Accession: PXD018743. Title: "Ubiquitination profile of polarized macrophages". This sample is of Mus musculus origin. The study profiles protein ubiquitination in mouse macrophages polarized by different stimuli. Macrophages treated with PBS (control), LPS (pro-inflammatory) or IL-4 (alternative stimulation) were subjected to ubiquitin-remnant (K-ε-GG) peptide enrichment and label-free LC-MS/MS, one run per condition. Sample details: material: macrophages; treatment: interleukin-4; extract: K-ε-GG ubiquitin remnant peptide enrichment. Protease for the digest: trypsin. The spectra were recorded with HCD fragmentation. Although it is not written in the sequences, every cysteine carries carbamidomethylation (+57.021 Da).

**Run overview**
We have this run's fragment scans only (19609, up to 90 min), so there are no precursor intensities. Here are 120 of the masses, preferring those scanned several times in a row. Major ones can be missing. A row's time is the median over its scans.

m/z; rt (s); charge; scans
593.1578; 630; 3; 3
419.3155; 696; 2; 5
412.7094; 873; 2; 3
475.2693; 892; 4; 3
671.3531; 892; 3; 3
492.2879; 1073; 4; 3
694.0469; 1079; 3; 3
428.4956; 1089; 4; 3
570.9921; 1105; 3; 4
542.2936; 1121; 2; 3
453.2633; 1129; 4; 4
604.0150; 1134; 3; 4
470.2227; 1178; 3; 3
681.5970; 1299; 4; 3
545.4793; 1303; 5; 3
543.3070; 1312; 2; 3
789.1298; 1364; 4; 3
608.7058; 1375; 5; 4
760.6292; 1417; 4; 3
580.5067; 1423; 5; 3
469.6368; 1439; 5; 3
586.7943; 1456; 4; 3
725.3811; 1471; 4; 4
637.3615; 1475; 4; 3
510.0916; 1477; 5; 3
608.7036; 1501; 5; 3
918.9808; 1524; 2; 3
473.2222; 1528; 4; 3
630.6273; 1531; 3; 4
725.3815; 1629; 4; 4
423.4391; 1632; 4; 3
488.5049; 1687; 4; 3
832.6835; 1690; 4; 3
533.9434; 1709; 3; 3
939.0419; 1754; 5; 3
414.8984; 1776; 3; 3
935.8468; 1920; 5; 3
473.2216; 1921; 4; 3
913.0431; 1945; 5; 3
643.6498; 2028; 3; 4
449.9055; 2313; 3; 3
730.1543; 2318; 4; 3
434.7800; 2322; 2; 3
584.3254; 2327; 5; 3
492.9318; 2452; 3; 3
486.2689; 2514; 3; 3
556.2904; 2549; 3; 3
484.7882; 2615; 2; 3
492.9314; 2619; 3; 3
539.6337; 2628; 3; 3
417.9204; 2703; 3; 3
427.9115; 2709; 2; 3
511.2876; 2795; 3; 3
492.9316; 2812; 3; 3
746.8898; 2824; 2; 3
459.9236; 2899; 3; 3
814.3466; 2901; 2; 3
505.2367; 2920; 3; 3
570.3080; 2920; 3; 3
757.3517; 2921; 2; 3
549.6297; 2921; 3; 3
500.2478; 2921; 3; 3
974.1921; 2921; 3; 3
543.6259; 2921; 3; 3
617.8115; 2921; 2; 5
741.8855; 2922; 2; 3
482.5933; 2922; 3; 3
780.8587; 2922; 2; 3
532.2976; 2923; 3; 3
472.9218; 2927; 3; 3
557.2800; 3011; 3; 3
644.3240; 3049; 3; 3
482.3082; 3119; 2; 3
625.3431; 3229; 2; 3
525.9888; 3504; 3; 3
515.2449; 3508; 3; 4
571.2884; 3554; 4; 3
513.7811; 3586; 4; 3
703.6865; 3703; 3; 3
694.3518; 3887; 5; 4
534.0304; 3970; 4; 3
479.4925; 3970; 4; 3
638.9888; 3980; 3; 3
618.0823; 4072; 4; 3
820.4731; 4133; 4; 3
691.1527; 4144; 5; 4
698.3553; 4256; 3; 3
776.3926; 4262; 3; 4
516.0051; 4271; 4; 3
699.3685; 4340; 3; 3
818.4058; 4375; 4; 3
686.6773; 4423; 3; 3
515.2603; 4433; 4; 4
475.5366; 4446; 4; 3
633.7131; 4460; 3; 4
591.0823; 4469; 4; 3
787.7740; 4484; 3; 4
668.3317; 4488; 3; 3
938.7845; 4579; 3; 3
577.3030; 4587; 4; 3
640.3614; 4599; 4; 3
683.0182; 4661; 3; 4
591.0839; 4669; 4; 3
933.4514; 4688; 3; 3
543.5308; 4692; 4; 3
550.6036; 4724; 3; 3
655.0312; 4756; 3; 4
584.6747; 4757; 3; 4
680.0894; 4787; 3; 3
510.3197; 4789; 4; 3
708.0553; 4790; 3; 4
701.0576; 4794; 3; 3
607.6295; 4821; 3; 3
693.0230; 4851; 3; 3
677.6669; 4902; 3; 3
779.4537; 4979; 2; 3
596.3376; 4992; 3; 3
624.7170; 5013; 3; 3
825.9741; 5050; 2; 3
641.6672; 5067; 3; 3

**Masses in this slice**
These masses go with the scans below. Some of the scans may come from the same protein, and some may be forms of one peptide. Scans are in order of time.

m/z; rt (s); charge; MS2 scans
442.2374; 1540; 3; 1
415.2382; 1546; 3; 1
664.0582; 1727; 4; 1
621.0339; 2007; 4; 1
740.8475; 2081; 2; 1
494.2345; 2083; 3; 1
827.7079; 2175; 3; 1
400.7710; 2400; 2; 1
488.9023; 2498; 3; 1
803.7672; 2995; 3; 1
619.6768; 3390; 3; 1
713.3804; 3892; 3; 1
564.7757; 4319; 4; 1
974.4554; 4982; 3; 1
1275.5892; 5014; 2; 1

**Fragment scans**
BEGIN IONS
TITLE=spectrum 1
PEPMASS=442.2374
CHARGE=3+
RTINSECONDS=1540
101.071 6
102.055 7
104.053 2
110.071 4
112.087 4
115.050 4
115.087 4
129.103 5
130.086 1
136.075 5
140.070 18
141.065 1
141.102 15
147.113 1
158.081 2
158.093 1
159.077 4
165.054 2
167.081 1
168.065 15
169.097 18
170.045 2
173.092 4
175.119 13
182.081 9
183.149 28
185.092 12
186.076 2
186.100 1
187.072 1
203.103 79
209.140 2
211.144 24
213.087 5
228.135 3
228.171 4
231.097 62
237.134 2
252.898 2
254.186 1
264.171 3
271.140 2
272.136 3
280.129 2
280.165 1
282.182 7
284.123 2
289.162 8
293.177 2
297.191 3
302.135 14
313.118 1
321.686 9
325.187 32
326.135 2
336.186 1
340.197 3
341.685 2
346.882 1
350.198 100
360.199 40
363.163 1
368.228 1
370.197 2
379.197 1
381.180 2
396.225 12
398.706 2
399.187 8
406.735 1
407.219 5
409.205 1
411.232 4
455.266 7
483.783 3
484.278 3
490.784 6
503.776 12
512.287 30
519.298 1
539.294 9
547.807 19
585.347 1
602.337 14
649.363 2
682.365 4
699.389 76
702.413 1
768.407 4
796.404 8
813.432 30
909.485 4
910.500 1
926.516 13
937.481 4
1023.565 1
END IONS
Potential peptides:
  TEAPLNPK[GG]ANR [firm, 99%]
Source protein: Actin, cytoplasmic 1 (Actb, P60710) (or a close relative)
Assignments: y5++ 350.198 | a2 203.103 | y5 699.389 | b2 231.097 | y3 360.199 | int(PLN) 325.187 | y8++ 512.287 | y6 813.432 | int(PL-CO) 183.149 | int(PL) 211.144 | y9++ 547.807 | int(AP) 169.097 | int(AP-CO) 141.102 | b3 302.135 | y4 602.337 | y1 175.119 | y7 926.516 | int(APLN) 396.225 | y8-NH3++ 503.776 | y9-NH3++ 539.294 | b4 399.187 | y6-NH3 796.404 | y2 289.162 | int(APL) 282.182 | immonium E 102.055 | y6++ 407.219 | b2-H2O 213.087 | y7-NH3 909.485 | immonium R-NH3 112.087 | y5-NH3 682.365 | int(PK[GG]A) 411.232 | int(PK[GG]) 340.197 | y2-NH3 272.136 | int(LN) 228.135 | b4-H2O 381.180 | y5-NH3++ 341.685 | y6-NH3++ 398.706 | b3-H2O 284.123 | y8 1023.565 | y1-NH3 158.093

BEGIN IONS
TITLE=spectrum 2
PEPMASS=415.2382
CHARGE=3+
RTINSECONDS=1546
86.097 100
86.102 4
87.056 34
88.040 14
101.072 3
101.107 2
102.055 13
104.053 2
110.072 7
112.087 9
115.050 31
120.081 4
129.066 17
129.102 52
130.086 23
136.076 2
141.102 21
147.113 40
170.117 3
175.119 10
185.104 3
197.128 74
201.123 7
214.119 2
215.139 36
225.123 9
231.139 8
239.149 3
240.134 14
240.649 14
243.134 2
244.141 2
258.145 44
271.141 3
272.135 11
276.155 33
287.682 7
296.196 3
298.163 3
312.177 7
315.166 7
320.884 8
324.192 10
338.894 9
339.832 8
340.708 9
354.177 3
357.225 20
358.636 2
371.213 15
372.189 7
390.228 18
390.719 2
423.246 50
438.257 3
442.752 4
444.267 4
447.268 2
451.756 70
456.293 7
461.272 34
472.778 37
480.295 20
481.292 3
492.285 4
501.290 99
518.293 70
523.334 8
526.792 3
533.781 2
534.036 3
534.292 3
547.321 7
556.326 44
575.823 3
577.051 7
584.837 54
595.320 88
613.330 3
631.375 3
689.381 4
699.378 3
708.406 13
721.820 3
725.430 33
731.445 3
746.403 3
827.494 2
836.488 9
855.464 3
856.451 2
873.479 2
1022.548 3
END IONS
Potential peptides:
  EIVRDIK[GG]EK [firm, 99%]
Source protein: Actin, cytoplasmic 1 (Actb, P60710) (or a close relative)
Assignments: immonium L/I 86.097 | y7++ 501.290 | b5-H2O 595.320 | y3 518.293 | y6++ 451.756 | y1-H2O 129.102 | y2-H2O 258.145 | y1 147.113 | a2 215.139 | y2 276.155 | y1-NH3 130.086 | b4-H2O 480.295 | b4-H2O++ 240.649 | immonium D 88.040 | a1 102.055 | b6-H2O 708.406 | int(RD) 272.135 | b3-H2O 324.192 | immonium R-NH3 112.087 | b2-H2O 225.123 | int(K[GG]E) 372.189 | y7-H2O++ 492.285 | y6-H2O++ 442.752 | b5 613.330 | b5-H2O++ 298.163 | y5 746.403 | int(K[GG]E-H2O) 354.177 | y4 631.375 | b2 243.134 | immonium K 101.107 | int(RD-CO) 244.141

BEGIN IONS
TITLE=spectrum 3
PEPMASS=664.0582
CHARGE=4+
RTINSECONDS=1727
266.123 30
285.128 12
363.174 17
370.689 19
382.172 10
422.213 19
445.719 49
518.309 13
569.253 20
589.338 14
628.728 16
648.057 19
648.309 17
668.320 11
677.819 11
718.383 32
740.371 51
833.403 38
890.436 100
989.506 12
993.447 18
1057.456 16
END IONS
Potential peptides:
  HQGVM[Oxidation]VGM[Oxidation]GQK[GG]DSYVGDEAQSKR [firm, 99%]
Source protein: Actin, cytoplasmic 1 (Actb, P60710) (or a close relative)
Assignments: y8 890.436 | y8++ 445.719 | y7 833.403 | y6 718.383 | b2 266.123 | b5 569.253 | b4 422.213 | prec-CH4SO++++ 648.057 | y17++ 993.447 | prec-CH4SO++++ 13C 648.309 | b7++ 363.174 | b10 1057.456 | y5 589.338 | y4 518.309 | y9 989.506 | b5++ 285.128 | b6 668.320 | y12++ 677.819

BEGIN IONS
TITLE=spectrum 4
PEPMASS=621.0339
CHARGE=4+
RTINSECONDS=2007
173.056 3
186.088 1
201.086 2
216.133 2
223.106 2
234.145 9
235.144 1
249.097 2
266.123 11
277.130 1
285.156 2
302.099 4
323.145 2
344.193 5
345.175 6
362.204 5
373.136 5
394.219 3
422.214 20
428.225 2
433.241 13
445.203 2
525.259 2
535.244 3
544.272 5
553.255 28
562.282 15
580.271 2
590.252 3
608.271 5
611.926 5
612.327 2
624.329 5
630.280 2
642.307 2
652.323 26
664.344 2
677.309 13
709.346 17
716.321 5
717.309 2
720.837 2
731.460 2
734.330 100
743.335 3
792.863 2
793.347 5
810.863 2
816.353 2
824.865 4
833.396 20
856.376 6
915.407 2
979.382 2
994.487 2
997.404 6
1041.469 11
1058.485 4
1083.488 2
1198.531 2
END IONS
Against scan 3, the neutral mass is about 172.10 Da lighter. Recurring here: that scan's b2 and b4. Shifted by that mass, divided by the ion's charge: scan 3's b7++ to 277.130 (b5++ here).
Potential peptides:
  HQGVMVGM[Oxidation]GQK[GG]DSYVGDEAQSK [firm, 99%]
Source protein: Actin, cytoplasmic 1 (Actb, P60710) (or a close relative)
Assignments: y7 734.330 | b5 553.255 | b6 652.323 | y8 833.396 | b4 422.214 | b7 709.346 | y5 562.282 | y4 433.241 | y6 677.309 | b2 266.123 | b10 1041.469 | y2 234.145 | b8 856.376 | y3-NH3 345.175 | a6 624.329 | int(K[GG]DSY) 608.271 | int(GDEA) 373.136 | y3 362.204 | y7-H2O 716.321 | y5-H2O 544.272 | y3-H2O 344.193 | int(GDE) 302.099 | b14++ 824.865 | int(GD) 173.056 | a4 394.219 | b13++ 743.335 | b5-H2O 535.244 | int(K[GG]DS) 445.203 | y7-NH3 717.309 | y16++ 915.407 | a5 525.259 | y2-H2O 216.133 | y11 1198.531 | b14-NH3++ 816.353 | int(GQK[GG]) 428.225 | y10 1083.488 | int(QGV) 285.156 | int(EA) 201.086 | b11++ 642.307 | b2-NH3 249.097 | y12++ 720.837 | b3 323.145 | b5++ 277.130 | int(QG) 186.088

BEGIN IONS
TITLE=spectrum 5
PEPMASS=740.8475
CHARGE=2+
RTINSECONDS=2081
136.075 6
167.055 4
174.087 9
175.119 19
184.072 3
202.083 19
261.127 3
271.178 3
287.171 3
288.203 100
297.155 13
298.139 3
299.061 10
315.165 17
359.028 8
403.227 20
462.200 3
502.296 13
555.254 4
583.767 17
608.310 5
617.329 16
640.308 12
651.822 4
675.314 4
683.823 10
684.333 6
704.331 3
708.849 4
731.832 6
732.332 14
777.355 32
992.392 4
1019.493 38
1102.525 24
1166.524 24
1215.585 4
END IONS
Potential peptides:
  NSIM[Oxidation]K[GG]CDVDIR [firm, 99%]
Source protein: Actin, cytoplasmic 1 (Actb, P60710) (or a close relative)
Assignments: y2 288.203 | y7 1019.493 | y6 777.355 | y8-CH4SO 1102.525 | y8 1166.524 | y3 403.227 | b2 202.083 | y1 175.119 | b3 315.165 | y8++ 583.767 | y5 617.329 | prec-NH3++ 732.332 | b3-H2O 297.155 | y4 502.296 | y9++ 640.308 | y10++ 683.823 | a2 174.087 | prec-H2O++ 731.832 | y9-CH4SO++ 608.310 | prec-CH4SO++ 708.849 | y10-CH4SO++ 651.822 | y10-NH3++ 675.314 | a3 287.171 | int(IM[Oxidation]) 261.127 | b4 462.200 | b5 704.331 | y2-NH3 271.178 | b2-H2O 184.072 | b3-NH3 298.139

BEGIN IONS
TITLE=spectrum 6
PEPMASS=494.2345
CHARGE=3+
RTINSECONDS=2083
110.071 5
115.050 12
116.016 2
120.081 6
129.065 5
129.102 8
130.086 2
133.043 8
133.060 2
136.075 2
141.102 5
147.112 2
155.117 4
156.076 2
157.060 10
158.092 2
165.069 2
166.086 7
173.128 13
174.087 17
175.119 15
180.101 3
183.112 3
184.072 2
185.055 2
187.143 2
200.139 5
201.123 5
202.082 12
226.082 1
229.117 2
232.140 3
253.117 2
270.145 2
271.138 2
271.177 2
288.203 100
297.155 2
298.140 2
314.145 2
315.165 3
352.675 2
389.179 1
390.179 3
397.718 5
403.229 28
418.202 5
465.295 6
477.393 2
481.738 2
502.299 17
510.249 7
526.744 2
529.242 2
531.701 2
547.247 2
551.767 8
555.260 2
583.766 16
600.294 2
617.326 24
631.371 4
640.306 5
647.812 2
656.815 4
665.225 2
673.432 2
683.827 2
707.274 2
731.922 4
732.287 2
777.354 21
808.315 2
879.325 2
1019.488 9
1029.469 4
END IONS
Same neutral mass as scan 5, in a different charge state and at about the same time. The peaks in common include that scan's y3, y4, y5, y6, y7, y8++, y9++ and y10++.
Potential peptides:
  NSIM[Oxidation]K[GG]CDVDIR [firm, 99%]
Source protein: Actin, cytoplasmic 1 (Actb, P60710) (or a close relative)
Assignments: y2 288.203 | y3 403.229 | y5 617.326 | y6 777.354 | y4 502.299 | a2 174.087 | y8++ 583.766 | y1 175.119 | int(SI-CO) 173.128 | b2 202.082 | y7 1019.488 | y8-CH4SO++ 551.767 | immonium C(cam) 133.043 | y7++ 510.249 | y9++ 640.306 | int(SI) 201.123 | int(SI-H2O) 183.112 | b3 315.165 | int(M[Oxidation]K[GG]) 390.179 | y2-NH3 271.177 | b3-H2O 297.155 | b2-H2O 184.072 | y1-NH3 158.092 | int(DI) 229.117 | b5++ 352.675 | b3-NH3 298.140 | b2-NH3 185.055 | y5-NH3 600.294 | y10++ 683.827 | y6++ 389.179

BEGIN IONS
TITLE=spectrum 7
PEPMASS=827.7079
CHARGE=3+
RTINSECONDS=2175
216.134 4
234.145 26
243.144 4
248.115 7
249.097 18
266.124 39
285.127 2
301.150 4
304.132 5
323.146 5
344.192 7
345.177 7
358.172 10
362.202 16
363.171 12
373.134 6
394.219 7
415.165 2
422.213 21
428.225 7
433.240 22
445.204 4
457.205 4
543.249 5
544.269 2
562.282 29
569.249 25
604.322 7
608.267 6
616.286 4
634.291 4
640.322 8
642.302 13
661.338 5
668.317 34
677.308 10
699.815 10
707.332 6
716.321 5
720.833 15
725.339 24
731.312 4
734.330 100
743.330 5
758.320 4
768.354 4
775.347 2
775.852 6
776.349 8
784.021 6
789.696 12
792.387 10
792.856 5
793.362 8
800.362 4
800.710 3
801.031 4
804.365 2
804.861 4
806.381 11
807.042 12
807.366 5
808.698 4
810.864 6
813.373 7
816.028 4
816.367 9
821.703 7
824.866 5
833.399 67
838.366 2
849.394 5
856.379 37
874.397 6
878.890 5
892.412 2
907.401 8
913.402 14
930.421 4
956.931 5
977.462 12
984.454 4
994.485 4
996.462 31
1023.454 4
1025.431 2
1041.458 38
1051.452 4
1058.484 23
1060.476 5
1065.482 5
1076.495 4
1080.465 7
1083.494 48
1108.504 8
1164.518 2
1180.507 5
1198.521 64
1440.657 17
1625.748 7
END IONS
Same neutral mass as scan 4, in a different charge state, but 3 min later. A modification may sit on another residue here, which would move the fragments between the two sites. Recurring here: that scan's y4, y5, y6, y7, y8, y10, y11 and y12++.
Potential peptides:
  HQGVM[Oxidation]VGMGQK[GG]DSYVGDEAQSK [firm, 99%]
Source protein: Actin, cytoplasmic 1 (Actb, P60710) (or a close relative)
Assignments: y7 734.330 | y8 833.399 | y11 1198.521 | y10 1083.494 | b2 266.124 | b10 1041.458 | b8 856.379 | b6 668.317 | y9 996.462 | y5 562.282 | y2 234.145 | b5 569.249 | b7 725.339 | y4 433.240 | b4 422.213 | b2-NH3 249.097 | y12 1440.657 | y3 362.202 | y12++ 720.833 | b9 913.402 | b11++ 642.302 | b7++ 363.171 | b10-CH4SO 977.462 | b12++ 699.815 | int(K[GG]D) 358.172 | y6 677.308 | y8-NH3 816.367 | y13-NH3++ 776.349 | y16++ 907.401 | a6 640.322 | y20++ 1108.504 | y14 1625.748 | b6-CH4SO 604.322 | int(GQK[GG]) 428.225 | a4 394.219 | b2-H2O 248.115 | y3-H2O 344.192 | prec-H2O+++ 821.703 | y3-NH3 345.177 | y14++ 813.373 | b7-H2O 707.332 | b15++ 874.397 | y13-H2O++ 775.852 | int(K[GG]DSY) 608.267 | int(GDEA) 373.134 | b3 323.146 | int(GVM[Oxidation]) 304.132 | int(GQK[GG]D) 543.249 | b14++ 824.866 | y11-H2O 1180.507 | y10-H2O 1065.482 | y7-H2O 716.321 | b13++ 743.330 | b7-CH4SO 661.338 | y15++ 878.890 | y17++ 956.931 | y2-H2O 216.134 | int(K[GG]DS) 445.204 | b9++ 457.205 | y14-NH3++ 804.861 | y20-CH4SO++ 1076.495 | b10-H2O 1023.454 | b19-H2O++ 1051.452 | b5++ 285.127 | y5-H2O 544.269 | y14-H2O++ 804.365 | b8-H2O 838.366

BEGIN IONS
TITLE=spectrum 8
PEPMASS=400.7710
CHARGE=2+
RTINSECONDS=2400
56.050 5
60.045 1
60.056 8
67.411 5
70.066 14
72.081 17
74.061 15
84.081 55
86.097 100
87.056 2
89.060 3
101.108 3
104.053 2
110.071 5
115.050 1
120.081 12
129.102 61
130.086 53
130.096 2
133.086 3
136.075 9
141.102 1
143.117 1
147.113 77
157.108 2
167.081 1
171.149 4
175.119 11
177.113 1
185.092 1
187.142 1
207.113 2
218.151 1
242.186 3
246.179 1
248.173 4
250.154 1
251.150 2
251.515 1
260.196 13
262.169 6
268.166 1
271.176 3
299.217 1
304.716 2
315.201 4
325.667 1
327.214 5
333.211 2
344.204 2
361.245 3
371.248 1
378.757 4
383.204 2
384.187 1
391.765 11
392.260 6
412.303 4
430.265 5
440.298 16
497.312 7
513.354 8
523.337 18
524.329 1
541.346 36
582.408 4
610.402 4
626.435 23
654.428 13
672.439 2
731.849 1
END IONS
Potential peptides:
  RGILTLK [speculative, 30%]
  another sequence or form [fair, 70%]
Source protein: Actin, cytoplasmic 1 (Actb, P60710) (or a close relative), if the peptide is right
Assignments: immonium L/I 86.097 | y1 147.113 | y1-H2O 129.102 | immonium K-NH3 84.081 | y1-NH3 130.086 | b5 541.346 | a6 626.435 | b5-H2O 523.337 | b4 440.298 | immonium T 74.061 | y2 260.196 | b6 654.428 | prec-H2O++ 391.765 | a5 513.354 | b5-H2O++ 262.169 | prec-NH3++ 392.260 | b3 327.214 | a4 412.303 | immonium K 101.108 | y2-H2O 242.186 | b5++ 271.176 | y3 361.245 | a3 299.217

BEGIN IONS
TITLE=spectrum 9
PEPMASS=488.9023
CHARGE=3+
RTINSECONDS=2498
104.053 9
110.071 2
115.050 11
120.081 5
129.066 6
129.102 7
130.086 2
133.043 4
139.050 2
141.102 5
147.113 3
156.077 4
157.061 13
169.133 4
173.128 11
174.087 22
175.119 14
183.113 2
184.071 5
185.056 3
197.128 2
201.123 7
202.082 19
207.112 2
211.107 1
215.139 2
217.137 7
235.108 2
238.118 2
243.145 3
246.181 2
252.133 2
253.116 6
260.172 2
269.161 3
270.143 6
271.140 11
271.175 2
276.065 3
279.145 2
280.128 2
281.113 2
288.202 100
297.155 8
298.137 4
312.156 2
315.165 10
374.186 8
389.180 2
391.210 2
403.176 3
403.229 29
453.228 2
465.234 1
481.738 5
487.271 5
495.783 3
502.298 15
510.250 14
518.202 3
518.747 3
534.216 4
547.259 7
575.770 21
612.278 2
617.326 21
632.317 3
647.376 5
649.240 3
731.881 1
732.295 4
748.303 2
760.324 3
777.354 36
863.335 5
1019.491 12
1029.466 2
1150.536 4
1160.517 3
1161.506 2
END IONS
Relative to scan 5, this peptide measures about 16.00 Da lighter. The peaks in common include that scan's b3, y1, y2, y3, y4, y5, y6 and y7. Shifted by that mass, divided by the ion's charge: scan 5's y8 to 1150.536, y8++ to 575.770, y9++ to 632.317.
Potential peptides:
  NSIMK[GG]CDVDIR [firm, 99%]
Source protein: Actin, cytoplasmic 1 (Actb, P60710) (or a close relative)
Assignments: y2 288.202 | y6 777.354 | y3 403.229 | a2 174.087 | y5 617.326 | y8++ 575.770 | b2 202.082 | y4 502.298 | y1 175.119 | y7++ 510.250 | y7 1019.491 | int(SI-CO) 173.128 | b3 315.165 | immonium M 104.053 | b3-H2O 297.155 | int(MK[GG]) 374.186 | int(SI) 201.123 | b2-H2O 184.071 | int(IMK[GG]) 487.271 | b3-NH3 298.137 | immonium C(cam) 133.043 | y8 1150.536 | int(MK[GG]C) 534.216 | int(K[GG]CD) 518.202 | int(CD) 276.065 | b2-NH3 185.056 | int(MK[GG]CD) 649.240 | y9++ 632.317 | y6-NH3 760.324 | int(K[GG]C) 403.176 | y2-NH3 271.175 | int(SI-H2O) 183.113 | y6++ 389.180

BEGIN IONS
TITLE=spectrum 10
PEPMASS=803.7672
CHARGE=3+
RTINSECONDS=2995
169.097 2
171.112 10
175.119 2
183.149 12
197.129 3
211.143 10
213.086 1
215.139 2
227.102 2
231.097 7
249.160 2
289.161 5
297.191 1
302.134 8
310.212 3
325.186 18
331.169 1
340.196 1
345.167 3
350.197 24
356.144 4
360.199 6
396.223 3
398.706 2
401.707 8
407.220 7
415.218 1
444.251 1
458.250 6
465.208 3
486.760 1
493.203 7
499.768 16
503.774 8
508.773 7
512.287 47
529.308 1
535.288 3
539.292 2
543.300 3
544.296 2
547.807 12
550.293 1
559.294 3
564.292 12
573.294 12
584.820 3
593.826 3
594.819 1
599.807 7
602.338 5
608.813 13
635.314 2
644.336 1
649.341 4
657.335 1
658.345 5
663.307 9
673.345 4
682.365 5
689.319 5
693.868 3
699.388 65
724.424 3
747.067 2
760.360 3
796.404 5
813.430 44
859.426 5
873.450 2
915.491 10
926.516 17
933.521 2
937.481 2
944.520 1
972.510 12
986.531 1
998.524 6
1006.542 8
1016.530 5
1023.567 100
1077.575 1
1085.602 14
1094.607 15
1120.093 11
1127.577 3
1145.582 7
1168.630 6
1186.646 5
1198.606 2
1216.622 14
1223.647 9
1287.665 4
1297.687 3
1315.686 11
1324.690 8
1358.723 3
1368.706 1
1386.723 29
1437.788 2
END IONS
Compared with scan 1, this peptide measures about 1084.59 Da heavier. Shared peaks include scan 1's y5, y5++, y6, y6++, y7, y8, y8++ and y9++. Shifted by that mass: scan 1's b2 to 1315.686 (b12 here), b3 to 1386.723 (b13 here).
Potential peptides:
  VAPEEHPVLLTEAPLNPK[GG]ANR [firm, 99%]
Source protein: Actin, cytoplasmic 1 (Actb, P60710) (or a close relative)
Assignments: y8 1023.567 | y5 699.388 | y8++ 512.287 | y6 813.430 | b13 1386.723 | y5++ 350.197 | int(PLN) 325.186 | y7 926.516 | y9 1094.607 | b10 1085.602 | y9++ 547.807 | int(PL-CO) 183.149 | b9 972.510 | b12 1315.686 | y19++ 1120.093 | b2 171.112 | int(PL) 211.143 | b6 663.307 | y10 1223.647 | y8-NH3 1006.542 | int(TEA) 302.134 | y11 1324.690 | y8-NH3++ 503.774 | int(PEEH) 493.203 | y6++ 407.220 | int(TE) 231.097 | y3 360.199 | y17-NH3++ 998.524 | b11-H2O 1168.630 | y6-NH3 796.404 | b11 1186.646 | y2 289.161 | b12++ 658.345 | int(PEEHPV) 689.319 | y4 602.338 | b8 859.426 | y5-NH3 682.365 | b12-H2O++ 649.341 | int(PEE) 356.144 | int(PV) 197.129 | b11-H2O++ 584.820 | b10++ 543.300 | b12-H2O 1297.687 | int(PVL) 310.212 | a13 1358.723 | b7 760.360 | b13++ 693.868 | int(APLN) 396.223 | b11++ 593.826 | a6 635.314 | int(PE) 227.102 | y19+++ 747.067 | y9-NH3++ 539.292 | y6-NH3++ 398.706 | y16-H2O++ 933.521 | y1 175.119 | int(LT) 215.139 | int(AP) 169.097 | y12 1437.788 | b13-H2O 1368.706 | int(LTEA) 415.218 | int(TE-H2O) 213.086 | y9-NH3 1077.575 | int(PK[GG]) 340.196 | a9 944.520 | b9++ 486.760

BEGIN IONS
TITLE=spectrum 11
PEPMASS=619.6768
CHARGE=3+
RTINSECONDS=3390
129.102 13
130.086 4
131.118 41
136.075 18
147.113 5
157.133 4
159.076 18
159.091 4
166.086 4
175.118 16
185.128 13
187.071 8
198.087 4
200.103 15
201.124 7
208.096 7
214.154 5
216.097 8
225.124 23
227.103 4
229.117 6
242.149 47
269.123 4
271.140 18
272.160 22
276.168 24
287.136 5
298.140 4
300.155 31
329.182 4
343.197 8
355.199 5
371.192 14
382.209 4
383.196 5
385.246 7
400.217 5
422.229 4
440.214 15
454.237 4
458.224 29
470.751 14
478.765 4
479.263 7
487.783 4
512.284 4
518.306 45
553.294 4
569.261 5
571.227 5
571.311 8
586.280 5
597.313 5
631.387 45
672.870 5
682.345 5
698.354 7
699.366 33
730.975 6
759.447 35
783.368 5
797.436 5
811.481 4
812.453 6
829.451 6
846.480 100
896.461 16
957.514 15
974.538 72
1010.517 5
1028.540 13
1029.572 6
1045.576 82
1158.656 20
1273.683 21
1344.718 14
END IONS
Potential peptides:
  IQSALADIAQSQLK[GG]TR [firm, 99%]
Source protein: Mediator of RNA polymerase II transcription subunit 21 (Med21, Q9CQ39)
Assignments: y6 846.480 | y8 1045.576 | y7 974.538 | b2 242.149 | y3 518.306 | y4 631.387 | y5 759.447 | b7 699.366 | int(LAD) 300.155 | y2 276.168 | b2-NH3 225.124 | int(SAL) 272.160 | y10 1273.683 | y9 1158.656 | int(SA) 159.076 | y1 175.118 | int(AQ) 200.103 | y7-NH3 957.514 | y11 1344.718 | int(ALAD) 371.192 | int(AL) 185.128 | y8-NH3 1028.540 | int(SALA) 343.197 | int(AD) 187.071 | y9-NH3++ 571.311 | int(QS) 216.097 | y7-NH3++ 479.263 | int(DI-CO) 201.124 | b8 812.453 | y6-NH3 829.451 | int(DI) 229.117 | y11++ 672.870 | b4-NH3 383.196 | b7-NH3 682.345 | int(QSA) 287.136 | b4 400.217 | a2 214.154 | y7-H2O++ 478.765 | int(QSA-H2O) 269.123 | b4-H2O 382.209 | b3 329.182 | int(QS-H2O) 198.087 | int(AL-CO) 157.133

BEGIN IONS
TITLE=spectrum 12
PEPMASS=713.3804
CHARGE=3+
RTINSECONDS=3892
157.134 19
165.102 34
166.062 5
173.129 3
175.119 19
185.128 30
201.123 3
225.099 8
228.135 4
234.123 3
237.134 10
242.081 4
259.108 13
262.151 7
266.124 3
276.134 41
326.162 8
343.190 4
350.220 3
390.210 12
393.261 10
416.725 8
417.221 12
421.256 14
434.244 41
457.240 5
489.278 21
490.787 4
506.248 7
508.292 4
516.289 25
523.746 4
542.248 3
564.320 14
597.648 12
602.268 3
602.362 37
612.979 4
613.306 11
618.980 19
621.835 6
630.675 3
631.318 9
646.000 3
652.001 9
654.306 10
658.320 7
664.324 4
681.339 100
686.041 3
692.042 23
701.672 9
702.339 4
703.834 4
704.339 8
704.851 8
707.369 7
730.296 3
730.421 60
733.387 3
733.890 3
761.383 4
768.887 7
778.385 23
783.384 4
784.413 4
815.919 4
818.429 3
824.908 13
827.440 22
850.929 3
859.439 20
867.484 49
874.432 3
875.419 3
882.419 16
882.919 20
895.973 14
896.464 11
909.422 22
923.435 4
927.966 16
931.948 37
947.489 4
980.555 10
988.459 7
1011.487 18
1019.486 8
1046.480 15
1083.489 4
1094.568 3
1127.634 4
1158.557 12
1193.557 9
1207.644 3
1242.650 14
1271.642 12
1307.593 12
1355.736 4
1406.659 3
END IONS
Potential peptides:
  ALVHSM[Oxidation]QIDFIHQLVQSR [firm, 99%]
Source protein: Mediator of RNA polymerase II transcription subunit 14 (Med14, A2ABV5)
Assignments: y6 730.421 | y7 867.484 | y7++ 434.244 | y5 602.362 | b2 185.128 | prec-CH4SO+++ 692.042 | y14-CH4SO++ 827.440 | y4 489.278 | y14++ 859.439 | y15+++ 618.980 | y1 175.119 | a2 157.134 | b9 1011.487 | y15++ 927.966 | y9++ 564.320 | y15-CH4SO++ 895.973 | y10 1242.650 | b4 421.256 | b11 1271.642 | b10 1158.557 | y3 390.210 | b8 896.464 | y8 980.555 | int(VH) 237.134 | a4 393.261 | y16+++ 652.001 | int(HS) 225.099 | b12++ 704.851 | prec-H2O+++ 707.369 | y2 262.151 | b9++ 506.248 | b13++ 768.887 | y10++ 621.835 | b7 783.384 | b9-CH4SO 947.489 | y9 1127.634 | int(VQ) 228.135 | y13++ 815.919 | y8++ 490.787 | b5 508.292 | y11 1355.736 | b10-CH4SO 1094.568 | int(HQ) 266.124 | y12-NH3++ 733.890 | y14-NH3++ 850.929 | b11-CH4SO 1207.644 | y12-H2O++ 733.387 | int(LVH) 350.220

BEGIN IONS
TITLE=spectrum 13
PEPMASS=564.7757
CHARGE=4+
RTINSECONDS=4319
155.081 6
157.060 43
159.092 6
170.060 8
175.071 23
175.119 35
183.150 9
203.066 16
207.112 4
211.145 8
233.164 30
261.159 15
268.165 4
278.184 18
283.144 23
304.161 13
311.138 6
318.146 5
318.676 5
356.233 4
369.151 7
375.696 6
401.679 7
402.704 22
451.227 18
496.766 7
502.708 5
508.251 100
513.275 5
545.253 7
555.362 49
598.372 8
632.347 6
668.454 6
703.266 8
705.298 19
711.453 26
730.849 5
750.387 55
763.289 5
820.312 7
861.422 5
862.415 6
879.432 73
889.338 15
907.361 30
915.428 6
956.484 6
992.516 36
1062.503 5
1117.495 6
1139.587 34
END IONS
Potential peptides:
  SDDFHTFGPIFLEK[GG]GFER [firm, 99%]
Source protein: Adenylate cyclase type 7 (Adcy7, P51829)
Assignments: y4 508.251 | y6 879.432 | y5 750.387 | y7 992.516 | y1 175.119 | y8 1139.587 | int(IF-CO) 233.164 | b8 907.361 | a2 175.071 | y3 451.227 | b2 203.066 | b8-H2O 889.338 | int(IF) 261.159 | y2 304.161 | int(PI-CO) 183.150 | b6 703.266 | int(PI) 211.145 | y7++ 496.766 | int(GP) 155.081 | y5++ 375.696 | b10 1117.495 | y6-NH3 862.415 | y6-H2O 861.422 | b9++ 502.708 | int(GPI) 268.165

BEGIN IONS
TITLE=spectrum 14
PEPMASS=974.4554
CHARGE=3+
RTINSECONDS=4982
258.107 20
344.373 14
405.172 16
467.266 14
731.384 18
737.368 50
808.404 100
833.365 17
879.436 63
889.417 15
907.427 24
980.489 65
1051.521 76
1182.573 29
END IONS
Potential peptides:
  EK[GG]LCYVALDFEQEMATAASSSSLEK [good, 90%]
Source protein: Actin, cytoplasmic 1 (Actb, P60710) (or a close relative)
Assignments: y8 808.404 | y11 1051.521 | y10 980.489 | y9 879.436 | y7 737.368 | y12 1182.573 | b6 907.427 | int(EQ) 258.107 | b6-H2O 889.417 | b3-H2O 467.266

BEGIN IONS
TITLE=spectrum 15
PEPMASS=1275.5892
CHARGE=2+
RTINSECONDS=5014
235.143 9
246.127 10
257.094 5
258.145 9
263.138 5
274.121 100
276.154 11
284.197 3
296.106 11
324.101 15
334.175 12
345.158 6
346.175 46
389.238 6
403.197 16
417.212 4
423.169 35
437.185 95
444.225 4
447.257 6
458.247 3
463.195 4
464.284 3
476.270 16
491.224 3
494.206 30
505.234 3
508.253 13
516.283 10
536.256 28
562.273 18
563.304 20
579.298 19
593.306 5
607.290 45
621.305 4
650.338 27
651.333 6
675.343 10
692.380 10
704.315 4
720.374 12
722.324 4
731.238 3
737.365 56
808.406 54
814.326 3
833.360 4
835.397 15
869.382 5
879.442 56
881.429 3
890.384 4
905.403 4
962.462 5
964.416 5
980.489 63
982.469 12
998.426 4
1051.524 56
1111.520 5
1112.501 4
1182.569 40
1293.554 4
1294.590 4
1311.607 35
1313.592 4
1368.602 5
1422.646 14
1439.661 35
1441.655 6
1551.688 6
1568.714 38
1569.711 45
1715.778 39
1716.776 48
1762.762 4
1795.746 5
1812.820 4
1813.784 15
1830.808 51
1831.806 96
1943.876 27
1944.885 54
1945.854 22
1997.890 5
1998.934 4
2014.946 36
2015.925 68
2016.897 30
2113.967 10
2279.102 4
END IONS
Relative to scan 14, this peptide measures about 371.18 Da lighter. Shared peaks include that scan's y7, y8, y9, y10, y11 and y12. Shifted by that mass: that scan's b6 to 536.256 (b4 here).
Potential peptides:
  LCYVALDFEQEMATAASSSSLEK [firm, 99%]
Source protein: Actin, cytoplasmic 1 (Actb, P60710) (or a close relative)
Assignments: b2 274.121 | y17 13C 1831.806 | b3 437.185 | y10 980.489 | y11 1051.524 | y7 737.365 | y9 879.442 | y8 808.406 | y18 13C 1944.885 | y17 1830.808 | y16 13C 1716.776 | y15 13C 1569.711 | b5 607.290 | y12 1182.569 | y16 1715.778 | y15 1568.714 | y19 2014.946 | y14 1439.661 | y13 1311.607 | int(CYV) 423.169 | int(CYVA) 494.206 | b4 536.256 | y18 1943.876 | y6 650.338 | y5 563.304 | a5 579.298 | y4 476.270 | b7 835.397 | b16 1813.784 | int(CY) 324.101 | y14-NH3 1422.646 | b6 720.374 | int(YVA) 334.175 | b8 982.469 | int(CY-CO) 296.106 | y2 276.154 | a2 246.127 | y20 2113.967 | a6 692.380 | y2-H2O 258.145 | int(YV-CO) 235.143 | y15-NH3 1551.688 | int(YVAL) 447.257 | y3 389.238 | int(YV) 263.138 | b11 1368.602 | y10-H2O 962.462 | b9 1111.520 | y19-NH3 1997.890 | y17-H2O 1812.820 | y13-NH3 1294.590 | int(VAL) 284.197

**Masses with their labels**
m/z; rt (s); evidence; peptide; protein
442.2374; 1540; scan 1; TEAPLNPK[GG]ANR; Actb (or a close relative)
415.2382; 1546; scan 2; EIVRDIK[GG]EK; Actb (or a close relative)
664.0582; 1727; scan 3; HQGVM[Oxidation]VGM[Oxidation]GQK[GG]DSYVGDEAQSKR; Actb (or a close relative)
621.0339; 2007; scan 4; HQGVMVGM[Oxidation]GQK[GG]DSYVGDEAQSK; Actb (or a close relative)
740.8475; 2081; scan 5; NSIM[Oxidation]K[GG]CDVDIR; Actb (or a close relative)
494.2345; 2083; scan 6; NSIM[Oxidation]K[GG]CDVDIR; Actb (or a close relative)
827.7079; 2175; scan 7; HQGVM[Oxidation]VGMGQK[GG]DSYVGDEAQSK; Actb (or a close relative)
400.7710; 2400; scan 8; RGILTLK (only a guess); Actb (or a close relative), if the peptide is right
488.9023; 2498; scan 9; NSIMK[GG]CDVDIR; Actb (or a close relative)
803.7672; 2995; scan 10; VAPEEHPVLLTEAPLNPK[GG]ANR; Actb (or a close relative)
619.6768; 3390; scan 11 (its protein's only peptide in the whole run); IQSALADIAQSQLK[GG]TR; Med21 (rests on one peptide)
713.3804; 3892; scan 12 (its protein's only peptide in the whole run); ALVHSM[Oxidation]QIDFIHQLVQSR; Med14 (rests on one peptide)
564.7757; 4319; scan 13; SDDFHTFGPIFLEK[GG]GFER; Adcy7
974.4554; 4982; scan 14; EK[GG]LCYVALDFEQEMATAASSSSLEK; Actb (or a close relative)
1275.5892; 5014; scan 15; LCYVALDFEQEMATAASSSSLEK; Actb (or a close relative)

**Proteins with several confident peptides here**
- Scans 1, 2, 3, 4, 5, 6, 7, 9, 10, 14 and 15: 8 peptides of Actin, cytoplasmic 1 (Actb, P60710). These scans cover residues 40-62, 96-116, 207-238 and 280-290 of its 375 residues. Each could also come from a close relative. Scan 8 may belong here too.